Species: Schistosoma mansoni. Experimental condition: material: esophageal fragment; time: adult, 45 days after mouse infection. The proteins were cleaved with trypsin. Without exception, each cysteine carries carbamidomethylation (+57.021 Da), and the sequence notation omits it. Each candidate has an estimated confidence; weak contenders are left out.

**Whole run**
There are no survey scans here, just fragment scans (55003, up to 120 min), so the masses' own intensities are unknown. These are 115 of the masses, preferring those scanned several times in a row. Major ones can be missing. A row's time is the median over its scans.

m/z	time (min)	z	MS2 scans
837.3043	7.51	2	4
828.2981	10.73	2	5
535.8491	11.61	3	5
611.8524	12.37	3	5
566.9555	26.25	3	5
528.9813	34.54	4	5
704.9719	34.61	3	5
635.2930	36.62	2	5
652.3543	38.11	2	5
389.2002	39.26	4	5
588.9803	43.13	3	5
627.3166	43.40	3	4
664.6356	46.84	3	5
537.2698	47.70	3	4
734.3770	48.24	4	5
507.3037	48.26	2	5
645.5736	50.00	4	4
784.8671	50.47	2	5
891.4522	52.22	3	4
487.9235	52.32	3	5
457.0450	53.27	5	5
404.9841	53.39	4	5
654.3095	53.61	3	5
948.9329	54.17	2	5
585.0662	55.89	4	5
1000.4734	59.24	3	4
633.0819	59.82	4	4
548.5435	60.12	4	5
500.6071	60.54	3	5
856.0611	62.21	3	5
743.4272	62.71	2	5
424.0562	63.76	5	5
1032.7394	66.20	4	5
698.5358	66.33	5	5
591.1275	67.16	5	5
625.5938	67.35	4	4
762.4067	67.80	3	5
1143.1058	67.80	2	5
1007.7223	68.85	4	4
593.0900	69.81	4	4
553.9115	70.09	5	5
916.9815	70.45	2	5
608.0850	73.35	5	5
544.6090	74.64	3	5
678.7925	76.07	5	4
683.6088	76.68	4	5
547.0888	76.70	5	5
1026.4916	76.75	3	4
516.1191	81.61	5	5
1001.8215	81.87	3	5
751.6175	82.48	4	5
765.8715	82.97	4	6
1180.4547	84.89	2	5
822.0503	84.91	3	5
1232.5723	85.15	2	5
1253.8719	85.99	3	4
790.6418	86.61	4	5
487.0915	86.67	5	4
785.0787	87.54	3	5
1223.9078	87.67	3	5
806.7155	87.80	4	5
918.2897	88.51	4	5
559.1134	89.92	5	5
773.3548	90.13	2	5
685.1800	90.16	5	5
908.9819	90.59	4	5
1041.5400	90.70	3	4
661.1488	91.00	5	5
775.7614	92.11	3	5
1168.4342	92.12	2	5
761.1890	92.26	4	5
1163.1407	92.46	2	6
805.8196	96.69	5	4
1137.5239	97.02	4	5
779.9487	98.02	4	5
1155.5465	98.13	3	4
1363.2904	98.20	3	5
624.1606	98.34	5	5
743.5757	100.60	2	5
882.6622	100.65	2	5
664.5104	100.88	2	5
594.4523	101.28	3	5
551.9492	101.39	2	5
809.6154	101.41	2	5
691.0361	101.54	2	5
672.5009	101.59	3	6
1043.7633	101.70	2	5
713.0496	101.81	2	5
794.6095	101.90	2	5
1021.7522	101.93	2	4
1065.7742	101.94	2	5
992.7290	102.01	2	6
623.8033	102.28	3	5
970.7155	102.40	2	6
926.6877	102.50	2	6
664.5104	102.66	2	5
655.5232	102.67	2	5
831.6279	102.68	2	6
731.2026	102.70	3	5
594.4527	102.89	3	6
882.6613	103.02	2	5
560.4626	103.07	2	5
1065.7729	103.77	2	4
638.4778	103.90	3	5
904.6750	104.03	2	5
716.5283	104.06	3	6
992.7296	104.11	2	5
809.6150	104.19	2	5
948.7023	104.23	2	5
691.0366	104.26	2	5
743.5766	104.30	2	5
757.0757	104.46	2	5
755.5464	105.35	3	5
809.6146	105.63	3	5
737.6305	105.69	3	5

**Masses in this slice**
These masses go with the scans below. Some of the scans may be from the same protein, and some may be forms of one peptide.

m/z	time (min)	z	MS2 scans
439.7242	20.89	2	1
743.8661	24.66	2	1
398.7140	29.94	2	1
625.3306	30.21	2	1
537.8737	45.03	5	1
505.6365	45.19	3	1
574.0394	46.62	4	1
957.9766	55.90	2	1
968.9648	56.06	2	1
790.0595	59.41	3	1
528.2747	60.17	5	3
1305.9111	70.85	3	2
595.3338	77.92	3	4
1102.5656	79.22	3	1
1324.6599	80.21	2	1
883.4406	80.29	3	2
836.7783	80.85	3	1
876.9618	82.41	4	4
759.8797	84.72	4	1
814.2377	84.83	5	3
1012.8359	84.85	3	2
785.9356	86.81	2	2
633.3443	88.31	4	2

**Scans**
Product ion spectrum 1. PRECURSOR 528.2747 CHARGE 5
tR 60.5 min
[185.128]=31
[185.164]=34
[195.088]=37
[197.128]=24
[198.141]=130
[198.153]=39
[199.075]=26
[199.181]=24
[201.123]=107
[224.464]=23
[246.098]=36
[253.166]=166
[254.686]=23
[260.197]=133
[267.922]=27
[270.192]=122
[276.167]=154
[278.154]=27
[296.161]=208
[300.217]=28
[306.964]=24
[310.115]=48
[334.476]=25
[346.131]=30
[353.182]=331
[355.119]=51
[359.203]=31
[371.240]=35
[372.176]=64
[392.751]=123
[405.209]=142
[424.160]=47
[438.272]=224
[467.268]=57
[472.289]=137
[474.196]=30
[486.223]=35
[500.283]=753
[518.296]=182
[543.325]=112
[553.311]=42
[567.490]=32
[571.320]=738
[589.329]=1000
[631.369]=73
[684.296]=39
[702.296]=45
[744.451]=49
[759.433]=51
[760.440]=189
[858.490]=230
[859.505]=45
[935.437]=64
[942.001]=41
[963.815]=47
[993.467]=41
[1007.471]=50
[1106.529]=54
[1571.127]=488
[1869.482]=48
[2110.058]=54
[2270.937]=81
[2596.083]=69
Best hit: LRTEAFGCHSIVVDGHNIEELLK, probability 90%
What each peak is:
y2 260.197
y5 631.369
y6 744.451
y7 858.490
b2 270.192
b3 371.240
b4 500.283
b5 571.320
b8 935.437
b2-NH3 253.166
b5-H2O 553.311
a4 472.289
a5 543.325
internal-DGH 310.115
internal-GCH 355.119
internal-IEE 372.176
internal-DGHN 424.160
internal-NIEE 486.223

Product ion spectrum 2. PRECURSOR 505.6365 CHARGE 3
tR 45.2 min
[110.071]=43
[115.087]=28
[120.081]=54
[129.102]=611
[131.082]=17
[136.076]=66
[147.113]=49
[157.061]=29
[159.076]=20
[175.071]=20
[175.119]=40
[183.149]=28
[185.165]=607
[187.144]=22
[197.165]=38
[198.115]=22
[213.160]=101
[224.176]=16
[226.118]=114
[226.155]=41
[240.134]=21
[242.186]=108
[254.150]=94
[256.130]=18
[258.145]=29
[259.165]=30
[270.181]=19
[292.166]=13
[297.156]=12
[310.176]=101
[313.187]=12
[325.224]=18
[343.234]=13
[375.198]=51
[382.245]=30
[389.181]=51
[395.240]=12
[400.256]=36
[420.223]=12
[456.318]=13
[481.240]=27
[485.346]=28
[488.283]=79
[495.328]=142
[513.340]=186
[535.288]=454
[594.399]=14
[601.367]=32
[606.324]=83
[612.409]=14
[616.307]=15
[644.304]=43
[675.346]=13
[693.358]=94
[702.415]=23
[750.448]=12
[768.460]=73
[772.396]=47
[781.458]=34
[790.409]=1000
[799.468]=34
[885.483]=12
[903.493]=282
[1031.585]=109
Best hit: LVGTIKLPSAPQYK, probability 99%
What each peak is:
y1 147.113
y2 310.176
y4 535.288
y5 606.324
y6 693.358
y7 790.409
y8 903.493
y9 1031.585
b2 213.160
b3 270.181
b6 612.409
y1-H2O 129.102
y2-H2O 292.166
y3-H2O 420.223
y6-H2O 675.346
y7-H2O 772.396
y8-H2O 885.483
b6-H2O 594.399
a2 185.165
a3 242.186
internal-GT-CO 131.082
internal-GT 159.076
internal-PQ 226.118
internal-VGT-H2O 240.134
internal-PSA 256.130
internal-VGT 258.145
internal-APQ 297.156
internal-TIK-H2O 325.224
internal-TIK 343.234
internal-PQY 389.181
internal-GTIK 400.256
internal-TIKL 456.318
internal-PSAPQ 481.240
internal-PSAPQY 644.304
Imm-Y 136.076
Another precursor seems to contribute: SDDGKTLPTLLAER [z=3] - y1 175.119, y3 375.198, y4 488.283, y5 601.367, y6 702.415, y7 799.468

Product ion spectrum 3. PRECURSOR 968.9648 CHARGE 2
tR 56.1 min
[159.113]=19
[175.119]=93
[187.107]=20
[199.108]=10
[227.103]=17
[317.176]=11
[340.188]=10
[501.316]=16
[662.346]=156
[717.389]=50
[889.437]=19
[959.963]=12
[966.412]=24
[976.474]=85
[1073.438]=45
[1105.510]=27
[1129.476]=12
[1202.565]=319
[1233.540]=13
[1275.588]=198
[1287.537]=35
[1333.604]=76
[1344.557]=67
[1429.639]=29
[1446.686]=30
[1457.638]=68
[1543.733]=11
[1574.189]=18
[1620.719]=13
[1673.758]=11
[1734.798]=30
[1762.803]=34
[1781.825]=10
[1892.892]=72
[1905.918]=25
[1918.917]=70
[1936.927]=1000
Best hit: SVIGSTVFYPSDAVSTER with a sodium ion in place of a proton (+21.982 Da) (unlocalised), probability 35%
What each peak is:
y1 175.119
y6 662.346
b2 187.107
b12 1275.588
b17 1762.803
y9-NH3 966.412
y10-NH3 1129.476
y15-NH3 1620.719
a2 159.113
p-H2O(2+) 959.963
p 1936.927

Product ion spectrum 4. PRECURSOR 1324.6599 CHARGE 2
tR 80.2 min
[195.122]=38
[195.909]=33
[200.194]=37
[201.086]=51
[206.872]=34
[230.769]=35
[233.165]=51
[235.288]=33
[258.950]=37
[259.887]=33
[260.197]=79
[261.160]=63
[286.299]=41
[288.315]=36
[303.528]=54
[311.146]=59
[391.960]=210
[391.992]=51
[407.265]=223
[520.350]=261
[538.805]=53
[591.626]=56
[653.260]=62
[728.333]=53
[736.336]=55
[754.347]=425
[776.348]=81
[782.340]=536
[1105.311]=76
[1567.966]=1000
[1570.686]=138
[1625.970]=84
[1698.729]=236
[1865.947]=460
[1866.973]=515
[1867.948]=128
Best hit: ATEAAGSGHPTSCASLAEIMSVLFLK, probability 60%
What each peak is:
y2 260.197
y3 407.265
y4 520.350
y17 1866.973
b9 782.340
b18 1698.729
b17-H2O(2+) 776.348
a9 754.347

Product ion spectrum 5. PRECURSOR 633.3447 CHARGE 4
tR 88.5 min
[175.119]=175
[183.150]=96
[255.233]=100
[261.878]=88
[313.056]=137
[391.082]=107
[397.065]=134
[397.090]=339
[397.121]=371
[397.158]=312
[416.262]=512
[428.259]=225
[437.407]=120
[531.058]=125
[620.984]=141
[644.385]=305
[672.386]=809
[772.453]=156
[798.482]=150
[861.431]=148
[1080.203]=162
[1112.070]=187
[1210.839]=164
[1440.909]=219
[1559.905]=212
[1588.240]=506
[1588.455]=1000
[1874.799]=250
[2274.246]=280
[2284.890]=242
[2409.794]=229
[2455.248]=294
Best hit: GRTIPFVSTFAAFLTRSFDQIR, probability 60%
What each peak is:
y1 175.119
y3 416.262
b4 428.259
b6 672.386
a6 644.385

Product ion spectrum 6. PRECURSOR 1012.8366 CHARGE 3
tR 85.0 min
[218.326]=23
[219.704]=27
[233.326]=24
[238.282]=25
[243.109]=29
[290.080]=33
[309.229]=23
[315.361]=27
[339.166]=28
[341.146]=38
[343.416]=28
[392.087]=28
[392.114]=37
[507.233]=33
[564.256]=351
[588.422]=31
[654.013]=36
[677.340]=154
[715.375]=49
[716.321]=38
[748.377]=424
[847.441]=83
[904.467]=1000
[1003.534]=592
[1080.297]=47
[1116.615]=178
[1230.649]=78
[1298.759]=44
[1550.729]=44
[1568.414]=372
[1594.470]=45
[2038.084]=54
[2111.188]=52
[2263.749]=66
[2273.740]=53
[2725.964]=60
Best hit: DVKPDQFVECFIAEQNLVGVAIGCATR, probability 90%
What each peak is:
y4 507.233
y5 564.256
y6 677.340
y7 748.377
y8 847.441
y9 904.467
y10 1003.534
y11 1116.615
y12 1230.649
internal-QN 243.109
internal-EC 290.080
internal-PDQ 341.146
internal-PDQFVE 716.321

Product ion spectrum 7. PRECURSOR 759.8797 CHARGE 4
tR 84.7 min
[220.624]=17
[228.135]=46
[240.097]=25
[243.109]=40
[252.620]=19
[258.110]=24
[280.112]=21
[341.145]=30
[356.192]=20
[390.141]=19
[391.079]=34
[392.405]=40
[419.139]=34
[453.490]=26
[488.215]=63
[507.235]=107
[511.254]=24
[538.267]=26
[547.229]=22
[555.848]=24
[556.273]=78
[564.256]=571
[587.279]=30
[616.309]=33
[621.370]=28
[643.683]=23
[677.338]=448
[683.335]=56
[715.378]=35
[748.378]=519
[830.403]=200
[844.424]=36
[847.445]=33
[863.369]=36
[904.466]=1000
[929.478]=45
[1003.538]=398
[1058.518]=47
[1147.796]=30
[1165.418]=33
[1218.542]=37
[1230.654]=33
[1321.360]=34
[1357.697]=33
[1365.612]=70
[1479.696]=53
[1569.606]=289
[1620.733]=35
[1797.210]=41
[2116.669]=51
Same neutral mass as scan 6, in a different charge state and at about the same time. The peaks in common include that scan's y4, y5, y6, y7, y8, y9, y10 and y12.
Best hit: DVKPDQFVECFIAEQNLVGVAIGCATR, probability 99%
What each peak is:
y4 507.235
y5 564.256
y6 677.338
y7 748.378
y8 847.445
y9 904.466
y10 1003.538
y12 1230.654
b6 683.335
b7 830.403
b8 929.478
b9 1058.518
b10 1218.542
b11 1365.612
y5-NH3 547.229
internal-NL 228.135
internal-EQ-H2O 240.097
internal-QN 243.109
internal-EQ 258.110
internal-PDQ 341.145
internal-QNL 356.192
internal-GCAT 390.141
internal-PDQF 488.215
internal-PDQFV 587.279

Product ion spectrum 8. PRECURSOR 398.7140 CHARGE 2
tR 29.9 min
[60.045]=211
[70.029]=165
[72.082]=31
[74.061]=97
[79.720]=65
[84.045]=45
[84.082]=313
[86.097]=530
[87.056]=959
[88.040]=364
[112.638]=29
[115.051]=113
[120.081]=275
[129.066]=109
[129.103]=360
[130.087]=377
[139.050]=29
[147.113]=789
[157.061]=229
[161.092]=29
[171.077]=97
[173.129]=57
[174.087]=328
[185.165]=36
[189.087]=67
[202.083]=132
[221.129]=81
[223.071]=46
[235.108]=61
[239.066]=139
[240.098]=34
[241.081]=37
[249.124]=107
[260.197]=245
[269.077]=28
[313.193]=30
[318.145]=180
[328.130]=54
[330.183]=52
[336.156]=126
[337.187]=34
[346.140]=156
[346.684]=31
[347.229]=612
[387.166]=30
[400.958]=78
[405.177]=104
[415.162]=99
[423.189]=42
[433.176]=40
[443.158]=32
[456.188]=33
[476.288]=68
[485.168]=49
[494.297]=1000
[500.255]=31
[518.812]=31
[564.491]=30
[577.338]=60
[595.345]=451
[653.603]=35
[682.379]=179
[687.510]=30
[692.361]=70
Best hit: NSTFSIK, probability 99%
What each peak is:
y1 147.113
y2 260.197
y3 347.229
y4 494.297
y5 595.345
y6 682.379
b2 202.083
y1-H2O 129.103
y1-NH3 130.087
y4-H2O 476.288
y5-H2O 577.338
b4-NH3 433.176
a1 87.056
a2 174.087
internal-ST-CO 161.092
internal-ST-H2O 171.077
internal-ST 189.087
internal-TF-CO 221.129
internal-FS 235.108
internal-TF 249.124
internal-STF-H2O 318.145
internal-STF 336.156
internal-STFS 423.189
Imm-S 60.045
Imm-T 74.061
Imm-K-NH3 84.082
Imm-L/I 86.097
Imm-F 120.081

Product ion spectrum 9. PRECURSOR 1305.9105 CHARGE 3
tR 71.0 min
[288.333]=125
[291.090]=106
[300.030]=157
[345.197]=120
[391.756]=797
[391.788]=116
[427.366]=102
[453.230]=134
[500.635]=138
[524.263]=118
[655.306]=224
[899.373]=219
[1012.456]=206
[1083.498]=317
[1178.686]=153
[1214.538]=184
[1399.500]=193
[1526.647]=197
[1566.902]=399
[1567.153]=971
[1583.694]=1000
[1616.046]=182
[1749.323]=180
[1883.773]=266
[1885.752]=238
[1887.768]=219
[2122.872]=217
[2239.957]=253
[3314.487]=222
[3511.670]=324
Best hit: MGAISQTNCNFAGSHVGVSIGEDGPSQMALEDMAMFR, probability 60%
What each peak is:
y3 453.230
y4 524.263
y5 655.306
y7 899.373
y8 1012.456
y9 1083.498
y10 1214.538
y14 1583.694

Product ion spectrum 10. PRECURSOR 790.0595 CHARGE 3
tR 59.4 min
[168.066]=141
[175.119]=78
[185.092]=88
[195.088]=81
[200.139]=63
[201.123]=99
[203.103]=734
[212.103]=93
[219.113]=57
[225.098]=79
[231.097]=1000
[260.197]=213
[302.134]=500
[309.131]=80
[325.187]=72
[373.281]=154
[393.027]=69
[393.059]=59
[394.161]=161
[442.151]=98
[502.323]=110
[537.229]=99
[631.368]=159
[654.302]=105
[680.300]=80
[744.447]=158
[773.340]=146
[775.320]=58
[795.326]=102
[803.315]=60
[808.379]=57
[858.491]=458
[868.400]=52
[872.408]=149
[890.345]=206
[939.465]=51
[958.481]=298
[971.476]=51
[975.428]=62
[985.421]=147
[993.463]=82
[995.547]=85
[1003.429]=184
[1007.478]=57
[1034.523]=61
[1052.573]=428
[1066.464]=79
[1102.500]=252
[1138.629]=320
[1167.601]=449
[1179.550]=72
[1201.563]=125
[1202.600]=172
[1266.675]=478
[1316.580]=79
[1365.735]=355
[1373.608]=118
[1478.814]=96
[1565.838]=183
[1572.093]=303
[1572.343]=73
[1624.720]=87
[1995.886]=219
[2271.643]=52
Against scan 1, this peptide measures about 269.18 Da lighter. Shared peaks include that scan's y2, y5, y6 and y7. Moved by the same mass: that scan's b4 to 231.097 (b2 here), b5 to 302.134 (b3 here).
Best hit: TEAFGCHSIVVDGHNIEELLK, probability 99%
What each peak is:
y2 260.197
y3 373.281
y4 502.323
y5 631.368
y6 744.447
y7 858.491
y8 995.547
y9 1052.573
y10 1167.601
y11 1266.675
y12 1365.735
y13 1478.814
y14 1565.838
b2 231.097
b3 302.134
b7 803.315
b8 890.345
b9 1003.429
b10 1102.500
b11 1201.563
b12 1316.580
b13 1373.608
b15 1624.720
b18 1995.886
b9-H2O 985.421
a2 203.103
a7 775.320
a9 975.428
internal-GH 195.088
internal-SI 201.123
internal-AF 219.113
internal-HS 225.098
internal-GHN 309.131
internal-GCHS 442.151

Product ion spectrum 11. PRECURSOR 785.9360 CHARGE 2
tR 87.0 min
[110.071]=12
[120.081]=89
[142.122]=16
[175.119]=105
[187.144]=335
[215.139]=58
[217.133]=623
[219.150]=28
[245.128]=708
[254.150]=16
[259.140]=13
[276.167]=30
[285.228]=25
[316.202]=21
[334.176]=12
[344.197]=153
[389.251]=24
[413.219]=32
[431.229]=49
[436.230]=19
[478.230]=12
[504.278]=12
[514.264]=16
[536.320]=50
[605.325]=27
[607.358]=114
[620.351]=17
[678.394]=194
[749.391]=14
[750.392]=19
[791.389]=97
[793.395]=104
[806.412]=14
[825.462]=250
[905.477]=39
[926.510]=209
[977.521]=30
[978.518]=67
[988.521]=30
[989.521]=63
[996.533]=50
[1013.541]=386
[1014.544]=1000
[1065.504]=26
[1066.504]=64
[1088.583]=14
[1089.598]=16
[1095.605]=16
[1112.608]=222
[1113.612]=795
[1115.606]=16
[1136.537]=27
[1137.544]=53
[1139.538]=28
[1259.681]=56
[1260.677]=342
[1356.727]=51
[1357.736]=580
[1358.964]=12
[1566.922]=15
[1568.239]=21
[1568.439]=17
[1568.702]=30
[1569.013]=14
Best hit: TIPFVSTFAAFLTR, probability 99%
What each peak is:
y1 175.119
y2 276.167
y3 389.251
y4 536.320
y5 607.358
y6 678.394
y7 825.462
y8 926.510
y9 1013.541
y10 1112.608
y11 1259.681
y12 1356.727
b2 215.139
y2-NH3 259.140
a2 187.144
internal-FVS 334.176
internal-PFV 344.197
internal-PFVS 431.229
Imm-F 120.081
Another precursor seems to contribute: VQHALAEGLSVIACIGETLSER [z=3] - b4 436.230, y4 504.278, y5 605.325, b6 620.351, b7 749.391, y7 791.389, b8 806.412

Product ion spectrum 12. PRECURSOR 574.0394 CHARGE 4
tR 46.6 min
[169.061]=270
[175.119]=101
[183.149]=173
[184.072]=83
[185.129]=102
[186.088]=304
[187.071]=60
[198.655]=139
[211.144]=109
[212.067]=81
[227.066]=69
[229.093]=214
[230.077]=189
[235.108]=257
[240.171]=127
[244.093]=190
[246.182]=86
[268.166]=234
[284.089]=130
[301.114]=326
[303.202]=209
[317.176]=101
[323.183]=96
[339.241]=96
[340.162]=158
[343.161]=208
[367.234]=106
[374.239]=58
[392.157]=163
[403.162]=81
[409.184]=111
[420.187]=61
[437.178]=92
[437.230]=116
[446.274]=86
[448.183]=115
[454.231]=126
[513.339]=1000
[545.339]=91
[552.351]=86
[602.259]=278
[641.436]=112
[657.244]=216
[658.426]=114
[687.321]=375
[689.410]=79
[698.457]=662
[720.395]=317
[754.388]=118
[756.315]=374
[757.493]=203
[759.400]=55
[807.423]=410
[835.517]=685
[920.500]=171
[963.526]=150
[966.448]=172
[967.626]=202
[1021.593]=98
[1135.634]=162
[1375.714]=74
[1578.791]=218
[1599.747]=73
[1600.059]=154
Best hit: GQDFPGIADQENWHGKPLGVK, probability 99%
What each peak is:
y2 246.182
y3 303.202
y5 513.339
y6 641.436
y7 698.457
y8 835.517
y9 1021.593
y10 1135.634
y13(2+) 754.388
y14 1578.791
b2 186.088
b3 301.114
b4 448.183
b6 602.259
y12-NH3 1375.714
b2-NH3 169.061
b3-NH3 284.089
a4 420.187
internal-PL-CO 183.149
internal-IA 185.129
internal-AD 187.071
internal-PL 211.144
internal-QD 244.093
internal-PGI 268.166
internal-HGK 323.183
internal-KPL 339.241
internal-PLGV 367.234
internal-PGIAD 454.231
Another precursor seems to contribute: HFCPDVPIVLVGNKK [z=3] - y4 446.274, y5 545.339, b5 657.244, y6 658.426, b6 756.315, y7 757.493, b8 966.448, y9 967.626

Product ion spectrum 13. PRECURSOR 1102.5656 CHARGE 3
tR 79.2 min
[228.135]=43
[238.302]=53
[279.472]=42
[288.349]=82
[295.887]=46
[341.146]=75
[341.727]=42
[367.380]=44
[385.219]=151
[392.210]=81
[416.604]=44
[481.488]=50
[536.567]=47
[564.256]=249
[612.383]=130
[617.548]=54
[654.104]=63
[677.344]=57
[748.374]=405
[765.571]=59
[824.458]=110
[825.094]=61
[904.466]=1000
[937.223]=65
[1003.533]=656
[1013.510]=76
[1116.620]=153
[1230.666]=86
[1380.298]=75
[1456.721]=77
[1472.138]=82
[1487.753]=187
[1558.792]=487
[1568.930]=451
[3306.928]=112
Against scan 7, the neutral mass is about 269.19 Da heavier. The peaks in common include scan 7's y5, y6, y7, y9, y10 and y12. Shifted by that mass: scan 7's y8 to 1116.620 (y11 here).
Best hit: LRDVKPDQFVECFIAEQNLVGVAIGCATR, probability 90%
What each peak is:
y5 564.256
y6 677.344
y7 748.374
y9 904.466
y10 1003.533
y11 1116.620
y12 1230.666
y15 1558.792
b3 385.219
b5 612.383
b7 824.458
internal-NL 228.135
internal-PDQ 341.146

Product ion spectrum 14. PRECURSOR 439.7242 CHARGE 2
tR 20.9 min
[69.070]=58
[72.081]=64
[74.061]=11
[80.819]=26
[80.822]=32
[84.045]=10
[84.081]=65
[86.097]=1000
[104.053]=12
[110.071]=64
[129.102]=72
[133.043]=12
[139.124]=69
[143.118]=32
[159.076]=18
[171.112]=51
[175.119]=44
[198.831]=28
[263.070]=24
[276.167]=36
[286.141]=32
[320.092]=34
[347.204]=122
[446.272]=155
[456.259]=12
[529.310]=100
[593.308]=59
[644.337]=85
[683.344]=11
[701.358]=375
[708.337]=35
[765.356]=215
Best hit: IGDM[Oxidation]VATR, probability 99%
What each peak is:
y1 175.119
y2 276.167
y3 347.204
y4 446.272
y5 593.308
y6 708.337
y7 765.356
b2 171.112
b3 286.141
y5-CH4SO 529.310
y6-CH4SO 644.337
y7-CH4SO 701.358
a2 143.118
internal-DM[Oxidation] 263.070
internal-GDM[Oxidation] 320.092
Imm-V 72.081
Imm-T 74.061
Imm-L/I 86.097
Imm-M 104.053

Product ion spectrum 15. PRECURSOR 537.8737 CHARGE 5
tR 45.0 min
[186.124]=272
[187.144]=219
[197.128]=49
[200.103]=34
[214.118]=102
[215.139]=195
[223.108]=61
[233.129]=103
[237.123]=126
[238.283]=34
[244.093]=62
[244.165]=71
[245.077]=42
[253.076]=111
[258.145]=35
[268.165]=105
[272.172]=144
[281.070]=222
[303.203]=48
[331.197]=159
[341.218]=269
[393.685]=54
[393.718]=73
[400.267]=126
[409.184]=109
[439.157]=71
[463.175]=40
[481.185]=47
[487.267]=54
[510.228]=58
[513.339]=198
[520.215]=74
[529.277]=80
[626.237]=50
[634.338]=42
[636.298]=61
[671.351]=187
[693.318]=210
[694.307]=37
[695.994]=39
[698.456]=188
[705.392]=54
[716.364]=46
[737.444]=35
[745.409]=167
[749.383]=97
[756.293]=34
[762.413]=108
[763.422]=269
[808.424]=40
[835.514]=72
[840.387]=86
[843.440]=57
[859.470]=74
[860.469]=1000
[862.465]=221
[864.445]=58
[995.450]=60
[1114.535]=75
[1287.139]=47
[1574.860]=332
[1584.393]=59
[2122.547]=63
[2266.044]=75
Against scan 12, the neutral mass is about 392.20 Da heavier. Recurring here: scan 12's y3, y5, y7 and y8. Shifted by that mass: that scan's b3 to 693.318 (b6 here), b4 to 840.387 (b7 here).
Best hit: TYKGQDFPGIADQENWHGKPLGVK, probability 90%
What each peak is:
y3 303.203
y5 513.339
y7 698.456
y8 835.514
b6 693.318
b7 840.387
y7-NH3(2+) 341.218
a2 237.123
Another precursor seems to contribute: LTPGFNLPSK [z=2] - b2 215.139, y3 331.197, y6 705.392, y7 762.413, y8 859.470

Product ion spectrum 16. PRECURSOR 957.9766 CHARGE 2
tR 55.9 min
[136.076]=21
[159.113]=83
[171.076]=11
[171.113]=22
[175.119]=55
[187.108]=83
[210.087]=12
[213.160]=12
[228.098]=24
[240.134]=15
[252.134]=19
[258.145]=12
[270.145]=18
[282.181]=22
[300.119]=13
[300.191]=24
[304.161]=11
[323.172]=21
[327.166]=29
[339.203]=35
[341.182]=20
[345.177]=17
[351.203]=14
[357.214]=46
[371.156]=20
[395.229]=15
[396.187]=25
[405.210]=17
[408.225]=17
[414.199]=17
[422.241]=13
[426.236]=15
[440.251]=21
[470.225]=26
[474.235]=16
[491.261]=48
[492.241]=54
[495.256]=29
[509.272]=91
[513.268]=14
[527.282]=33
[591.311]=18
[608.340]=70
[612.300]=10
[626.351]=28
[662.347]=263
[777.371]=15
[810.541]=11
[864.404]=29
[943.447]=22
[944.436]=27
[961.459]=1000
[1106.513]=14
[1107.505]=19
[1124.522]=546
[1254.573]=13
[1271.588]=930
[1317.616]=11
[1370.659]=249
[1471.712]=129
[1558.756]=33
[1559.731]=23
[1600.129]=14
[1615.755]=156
Best hit: SVIGSTVFYPSDAVSTER, probability 99%
What each peak is:
y1 175.119
y2 304.161
y3 405.210
y4 492.241
y5 591.311
y6 662.347
y7 777.371
y8 864.404
y9 961.459
y10 1124.522
y11 1271.588
y12 1370.659
y13 1471.712
y14 1558.756
y15 1615.755
b2 187.108
b3 300.191
b4 357.214
y4-H2O 474.235
y9-H2O 943.447
y9-NH3 944.436
y10-H2O 1106.513
y10-NH3 1107.505
y11-NH3 1254.573
b3-H2O 282.181
b4-H2O 339.203
b5-H2O 426.236
b6-H2O 527.282
b7-H2O 626.351
a2 159.113
internal-IG 171.113
internal-VI 213.160
internal-IGS-H2O 240.134
internal-IGS 258.145
internal-PSD 300.119
internal-GSTV 345.177
internal-PSDA 371.156
internal-PSDAV 470.225
Imm-Y 136.076

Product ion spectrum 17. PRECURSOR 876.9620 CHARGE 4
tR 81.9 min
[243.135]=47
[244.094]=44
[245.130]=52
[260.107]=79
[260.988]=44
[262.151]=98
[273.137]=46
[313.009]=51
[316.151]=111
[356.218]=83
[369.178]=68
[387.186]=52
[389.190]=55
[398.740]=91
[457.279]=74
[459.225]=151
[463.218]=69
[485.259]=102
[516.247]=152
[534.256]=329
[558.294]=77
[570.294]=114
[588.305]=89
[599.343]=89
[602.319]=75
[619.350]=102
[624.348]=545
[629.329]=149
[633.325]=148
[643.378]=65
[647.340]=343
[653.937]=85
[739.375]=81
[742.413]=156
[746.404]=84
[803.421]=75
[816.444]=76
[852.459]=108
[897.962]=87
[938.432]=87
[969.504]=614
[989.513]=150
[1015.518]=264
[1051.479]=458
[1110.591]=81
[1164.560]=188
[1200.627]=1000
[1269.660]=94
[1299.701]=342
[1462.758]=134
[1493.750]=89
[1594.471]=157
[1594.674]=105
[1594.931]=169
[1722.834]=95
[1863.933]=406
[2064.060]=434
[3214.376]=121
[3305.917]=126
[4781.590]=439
Best hit: LPFVDVATGSLGQGVSIAAGMAYVGKYIDKASYR, probability 90%
What each peak is:
y5 624.348
y6 739.375
y7 852.459
y8 1015.518
y10 1200.627
y11 1299.701
y12 1462.758
y17 1863.933
y19 2064.060
y21(2+) 1110.591
b4 457.279
b7 742.413
b10-H2O 969.504
internal-PF 245.130
internal-AGM 260.107
internal-DVAT 387.186
internal-PFVD 459.225
internal-PFVDV 558.294
internal-PFVDVA 629.329

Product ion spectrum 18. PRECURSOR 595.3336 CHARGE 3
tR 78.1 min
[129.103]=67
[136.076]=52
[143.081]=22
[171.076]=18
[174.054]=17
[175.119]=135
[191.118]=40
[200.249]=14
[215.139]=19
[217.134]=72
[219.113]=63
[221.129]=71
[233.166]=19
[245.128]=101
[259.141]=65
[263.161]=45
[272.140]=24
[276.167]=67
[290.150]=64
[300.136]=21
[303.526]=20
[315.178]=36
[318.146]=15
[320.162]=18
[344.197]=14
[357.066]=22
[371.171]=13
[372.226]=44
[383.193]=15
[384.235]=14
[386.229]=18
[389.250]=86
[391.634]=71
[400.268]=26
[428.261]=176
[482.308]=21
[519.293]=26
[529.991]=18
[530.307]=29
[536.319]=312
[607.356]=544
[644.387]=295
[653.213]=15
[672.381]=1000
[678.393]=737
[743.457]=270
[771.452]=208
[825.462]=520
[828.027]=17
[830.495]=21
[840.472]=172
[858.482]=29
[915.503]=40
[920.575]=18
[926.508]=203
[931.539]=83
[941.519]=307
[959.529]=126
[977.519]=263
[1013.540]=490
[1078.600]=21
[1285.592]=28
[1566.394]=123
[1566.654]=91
Compared with scan 11, this peptide measures about 213.12 Da heavier. Shared peaks include that scan's y2, y3, y4, y5, y6, y7, y8 and y9. Shifted by that mass: scan 11's b2 to 428.261 (b4 here).
Best hit: GRTIPFVSTFAAFLTR, probability 99%
What each peak is:
y1 175.119
y2 276.167
y3 389.250
y4 536.319
y5 607.356
y6 678.393
y7 825.462
y8 926.508
y9 1013.540
b3 315.178
b4 428.261
b5(2+) 263.161
b6 672.381
b7 771.452
b7(2+) 386.229
b8 858.482
b9 959.529
y2-NH3 259.141
y3-NH3 372.226
y4-NH3 519.293
b8-H2O 840.472
b9-H2O 941.519
a4 400.268
a6 644.387
a7 743.457
a9 931.539
internal-AA 143.081
internal-FA-CO 191.118
internal-TI 215.139
internal-PF-CO 217.134
internal-FA 219.113
internal-PF 245.128
internal-FAA 290.150
internal-TFA 320.162
internal-PFV 344.197

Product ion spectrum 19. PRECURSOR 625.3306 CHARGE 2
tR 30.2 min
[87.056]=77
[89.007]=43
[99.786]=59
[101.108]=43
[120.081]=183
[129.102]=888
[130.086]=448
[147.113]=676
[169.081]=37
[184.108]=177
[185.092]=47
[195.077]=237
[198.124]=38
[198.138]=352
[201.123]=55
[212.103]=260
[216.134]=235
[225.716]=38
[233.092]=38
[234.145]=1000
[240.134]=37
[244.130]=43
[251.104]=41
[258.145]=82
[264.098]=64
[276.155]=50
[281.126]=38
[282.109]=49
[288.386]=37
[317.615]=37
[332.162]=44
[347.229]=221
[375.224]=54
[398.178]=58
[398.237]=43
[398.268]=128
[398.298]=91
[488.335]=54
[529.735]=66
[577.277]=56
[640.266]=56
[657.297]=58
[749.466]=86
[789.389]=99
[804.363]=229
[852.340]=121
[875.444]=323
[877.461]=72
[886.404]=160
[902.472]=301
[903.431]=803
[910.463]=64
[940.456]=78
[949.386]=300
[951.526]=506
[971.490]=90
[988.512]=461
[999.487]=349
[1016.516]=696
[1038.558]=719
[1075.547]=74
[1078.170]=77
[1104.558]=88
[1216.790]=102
Best hit: NPSSDRFVLSK, probability 99%
What each peak is:
y1 147.113
y2 234.145
y3 347.229
y6 749.466
y8 951.526
y9 1038.558
b2 212.103
b6 657.297
b7 804.363
b8 903.431
b9 1016.516
y1-H2O 129.102
y1-NH3 130.086
y2-H2O 216.134
b2-NH3 195.077
b3-H2O 281.126
b3-NH3 282.109
b6-NH3 640.266
b8-NH3 886.404
b9-NH3 999.487
a1 87.056
a2 184.108
internal-PS 185.092
internal-LS 201.123
Imm-K 101.108
Imm-F 120.081

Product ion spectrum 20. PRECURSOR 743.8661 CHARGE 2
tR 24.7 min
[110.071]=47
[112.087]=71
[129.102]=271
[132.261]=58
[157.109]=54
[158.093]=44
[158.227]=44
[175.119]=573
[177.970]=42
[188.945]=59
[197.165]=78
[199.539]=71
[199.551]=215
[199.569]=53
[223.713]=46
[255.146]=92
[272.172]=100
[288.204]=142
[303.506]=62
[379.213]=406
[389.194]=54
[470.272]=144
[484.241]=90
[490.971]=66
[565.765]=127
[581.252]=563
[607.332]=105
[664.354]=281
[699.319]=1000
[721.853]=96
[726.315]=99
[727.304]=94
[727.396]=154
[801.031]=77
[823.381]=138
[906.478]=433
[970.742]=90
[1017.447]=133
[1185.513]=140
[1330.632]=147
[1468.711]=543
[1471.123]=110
Best hit: KIDSDLEGHPTPR plus a sodium ion in place of a proton (+21.982 Da), site not determined, probability 90%
What each peak is:
y1 175.119
y2 272.172
y4 470.272
y5 607.332
y6 664.354
y8 906.478
b5 581.252
b7 823.381
y1-H2O 157.109
y1-NH3 158.093
y2-NH3 255.146
Imm-H 110.071
Imm-R-NH3 112.087

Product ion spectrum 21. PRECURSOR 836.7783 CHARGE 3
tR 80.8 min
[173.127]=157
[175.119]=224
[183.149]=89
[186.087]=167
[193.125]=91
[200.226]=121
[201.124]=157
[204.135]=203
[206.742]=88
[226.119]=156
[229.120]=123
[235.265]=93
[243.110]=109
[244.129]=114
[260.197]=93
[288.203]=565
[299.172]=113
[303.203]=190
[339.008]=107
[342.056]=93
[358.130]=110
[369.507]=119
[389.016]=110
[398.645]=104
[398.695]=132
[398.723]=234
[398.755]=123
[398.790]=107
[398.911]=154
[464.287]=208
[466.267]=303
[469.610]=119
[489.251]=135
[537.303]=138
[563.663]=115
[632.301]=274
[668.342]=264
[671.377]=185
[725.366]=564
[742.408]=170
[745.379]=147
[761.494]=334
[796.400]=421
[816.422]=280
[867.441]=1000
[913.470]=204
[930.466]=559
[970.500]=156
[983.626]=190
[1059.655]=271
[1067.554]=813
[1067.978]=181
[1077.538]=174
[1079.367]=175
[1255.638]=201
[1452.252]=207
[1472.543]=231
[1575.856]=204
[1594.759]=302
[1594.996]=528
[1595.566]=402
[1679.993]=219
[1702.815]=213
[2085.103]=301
Compared with scan 17, this peptide measures about 996.51 Da lighter. The peaks in common include that scan's b7. Shifted by that mass: scan 17's y11 to 303.203 (y3 here), y17 to 867.441 (y9 here), y19 to 1067.554 (y11 here).
Best hit: LPFVDVATGSLGQGVSIAAGMAYVGK, probability 90%
What each peak is:
y2 204.135
y3 303.203
y4 466.267
y5 537.303
y6 668.342
y7 725.366
y8 796.400
y9 867.441
y11 1067.554
b6 671.377
b7 742.408
a2 183.149
internal-GVS-H2O 226.119
internal-GQG 243.110
internal-GVS 244.129
internal-LGQ 299.172

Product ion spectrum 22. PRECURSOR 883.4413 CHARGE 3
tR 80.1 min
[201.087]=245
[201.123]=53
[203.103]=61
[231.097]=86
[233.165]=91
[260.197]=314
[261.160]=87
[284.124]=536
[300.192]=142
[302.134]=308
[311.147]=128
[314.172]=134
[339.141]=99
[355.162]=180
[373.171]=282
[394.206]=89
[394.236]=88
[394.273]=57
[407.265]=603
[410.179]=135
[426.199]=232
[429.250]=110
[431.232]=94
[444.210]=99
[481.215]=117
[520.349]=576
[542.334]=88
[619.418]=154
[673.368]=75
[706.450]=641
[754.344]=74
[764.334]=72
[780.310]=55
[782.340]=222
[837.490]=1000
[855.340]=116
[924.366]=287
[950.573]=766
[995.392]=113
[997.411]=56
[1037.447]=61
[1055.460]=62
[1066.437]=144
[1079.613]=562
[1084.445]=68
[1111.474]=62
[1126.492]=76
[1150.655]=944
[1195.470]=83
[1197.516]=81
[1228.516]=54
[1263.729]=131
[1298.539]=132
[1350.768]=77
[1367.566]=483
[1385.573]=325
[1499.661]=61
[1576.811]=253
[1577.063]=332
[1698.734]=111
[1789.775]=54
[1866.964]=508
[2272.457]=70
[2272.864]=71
Best hit: ATEAAGSGHPTSCASLAEIMSVLFLK, probability 98%
What each peak is:
y2 260.197
y3 407.265
y4 520.349
y5 619.418
y6 706.450
y7 837.490
y8 950.573
y9 1079.613
y10 1150.655
y11 1263.729
y12 1350.768
y17 1866.964
b3 302.134
b4 373.171
b5 444.210
b9 782.340
b14 1298.539
b15 1385.573
b18 1698.734
b3-H2O 284.124
b4-H2O 355.162
b5-H2O 426.199
b9-H2O 764.334
b15-H2O 1367.566
a9 754.344
internal-EA 201.087
internal-SL 201.123
internal-TE-CO 203.103
internal-TE 231.097
internal-LF-CO 233.165
internal-LF 261.160
internal-SVL 300.192
internal-LAE 314.172
internal-GSGH 339.141
internal-IMSV 431.232

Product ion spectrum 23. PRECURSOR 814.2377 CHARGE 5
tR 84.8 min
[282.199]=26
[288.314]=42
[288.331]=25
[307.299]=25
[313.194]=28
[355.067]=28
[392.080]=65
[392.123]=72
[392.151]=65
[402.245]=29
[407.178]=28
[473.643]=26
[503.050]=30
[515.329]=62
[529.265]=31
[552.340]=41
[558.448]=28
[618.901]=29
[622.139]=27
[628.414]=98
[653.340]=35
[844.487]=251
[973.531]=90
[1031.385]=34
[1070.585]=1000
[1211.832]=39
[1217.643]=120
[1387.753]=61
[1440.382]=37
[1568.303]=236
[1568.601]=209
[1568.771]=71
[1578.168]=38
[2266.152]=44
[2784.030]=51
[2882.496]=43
Best hit: NPSSDRFVLSKGHAAPILYAAWAQVGLFPESELLNLR, probability 60%
What each peak is:
y3 402.245
y4 515.329
y5 628.414
y7 844.487
y8 973.531
y9 1070.585
y10 1217.643
y12 1387.753

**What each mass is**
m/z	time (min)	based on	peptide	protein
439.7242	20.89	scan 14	IGDM[Oxidation]VATR	transketolase (A0A5K4F1T0)
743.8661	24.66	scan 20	KIDSDLEGHPTPR and a sodium ion in place of a proton (+21.982 Da), position not fixed by the fragments	transketolase (A0A5K4F1T0)
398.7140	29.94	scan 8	NSTFSIK	transketolase (A0A5K4F1T0)
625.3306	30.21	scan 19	NPSSDRFVLSK	transketolase (A0A5K4F1T0)
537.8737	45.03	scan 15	TYKGQDFPGIADQENWHGKPLGVK	transketolase (A0A5K4F1T0)
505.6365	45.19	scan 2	LVGTIKLPSAPQYK	transketolase (A0A5K4F1T0)
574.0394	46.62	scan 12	GQDFPGIADQENWHGKPLGVK	transketolase (A0A5K4F1T0)
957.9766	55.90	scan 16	SVIGSTVFYPSDAVSTER	transketolase (A0A5K4F1T0)
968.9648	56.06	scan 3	SVIGSTVFYPSDAVSTER, carrying a sodium ion in place of a proton (+21.982 Da) at an undetermined site (only a guess)	transketolase (A0A5K4F1T0), if the peptide is right
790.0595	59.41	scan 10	TEAFGCHSIVVDGHNIEELLK	transketolase (A0A5K4F1T0)
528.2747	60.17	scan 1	LRTEAFGCHSIVVDGHNIEELLK	transketolase (A0A5K4F1T0)
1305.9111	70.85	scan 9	MGAISQTNCNFAGSHVGVSIGEDGPSQMALEDMAMFR (uncertain)	transketolase (A0A5K4F1T0), if the peptide is right
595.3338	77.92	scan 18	GRTIPFVSTFAAFLTR	transketolase (A0A5K4F1T0)
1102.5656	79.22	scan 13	LRDVKPDQFVECFIAEQNLVGVAIGCATR	transketolase (A0A5K4F1T0)
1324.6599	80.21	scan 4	ATEAAGSGHPTSCASLAEIMSVLFLK (uncertain)	transketolase (A0A5K4F1T0), if the peptide is right
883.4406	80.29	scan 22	ATEAAGSGHPTSCASLAEIMSVLFLK	transketolase (A0A5K4F1T0)
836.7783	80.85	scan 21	LPFVDVATGSLGQGVSIAAGMAYVGK	transketolase (A0A5K4F1T0)
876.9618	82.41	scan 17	LPFVDVATGSLGQGVSIAAGMAYVGKYIDKASYR	transketolase (A0A5K4F1T0)
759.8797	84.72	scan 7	DVKPDQFVECFIAEQNLVGVAIGCATR	transketolase (A0A5K4F1T0)
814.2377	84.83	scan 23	NPSSDRFVLSKGHAAPILYAAWAQVGLFPESELLNLR (uncertain)	transketolase (A0A5K4F1T0), if the peptide is right
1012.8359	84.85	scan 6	DVKPDQFVECFIAEQNLVGVAIGCATR	transketolase (A0A5K4F1T0)
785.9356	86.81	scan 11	TIPFVSTFAAFLTR	transketolase (A0A5K4F1T0)
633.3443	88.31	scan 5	GRTIPFVSTFAAFLTRSFDQIR (uncertain)	transketolase (A0A5K4F1T0), if the peptide is right

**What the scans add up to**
- Scans 1, 2, 6, 7, 8, 10, 11, 12, 13, 14, 15, 16, 17, 18, 19, 20, 21 and 22: 17 peptides of transketolase (A0A5K4F1T0). These scans cover residues 21-46, 57-67, 94-140, 196-218, 237-260, 295-316, 342-393 and 437-454 of its 624 residues. Scans 3, 4, 5, 9 and 23 may belong here too.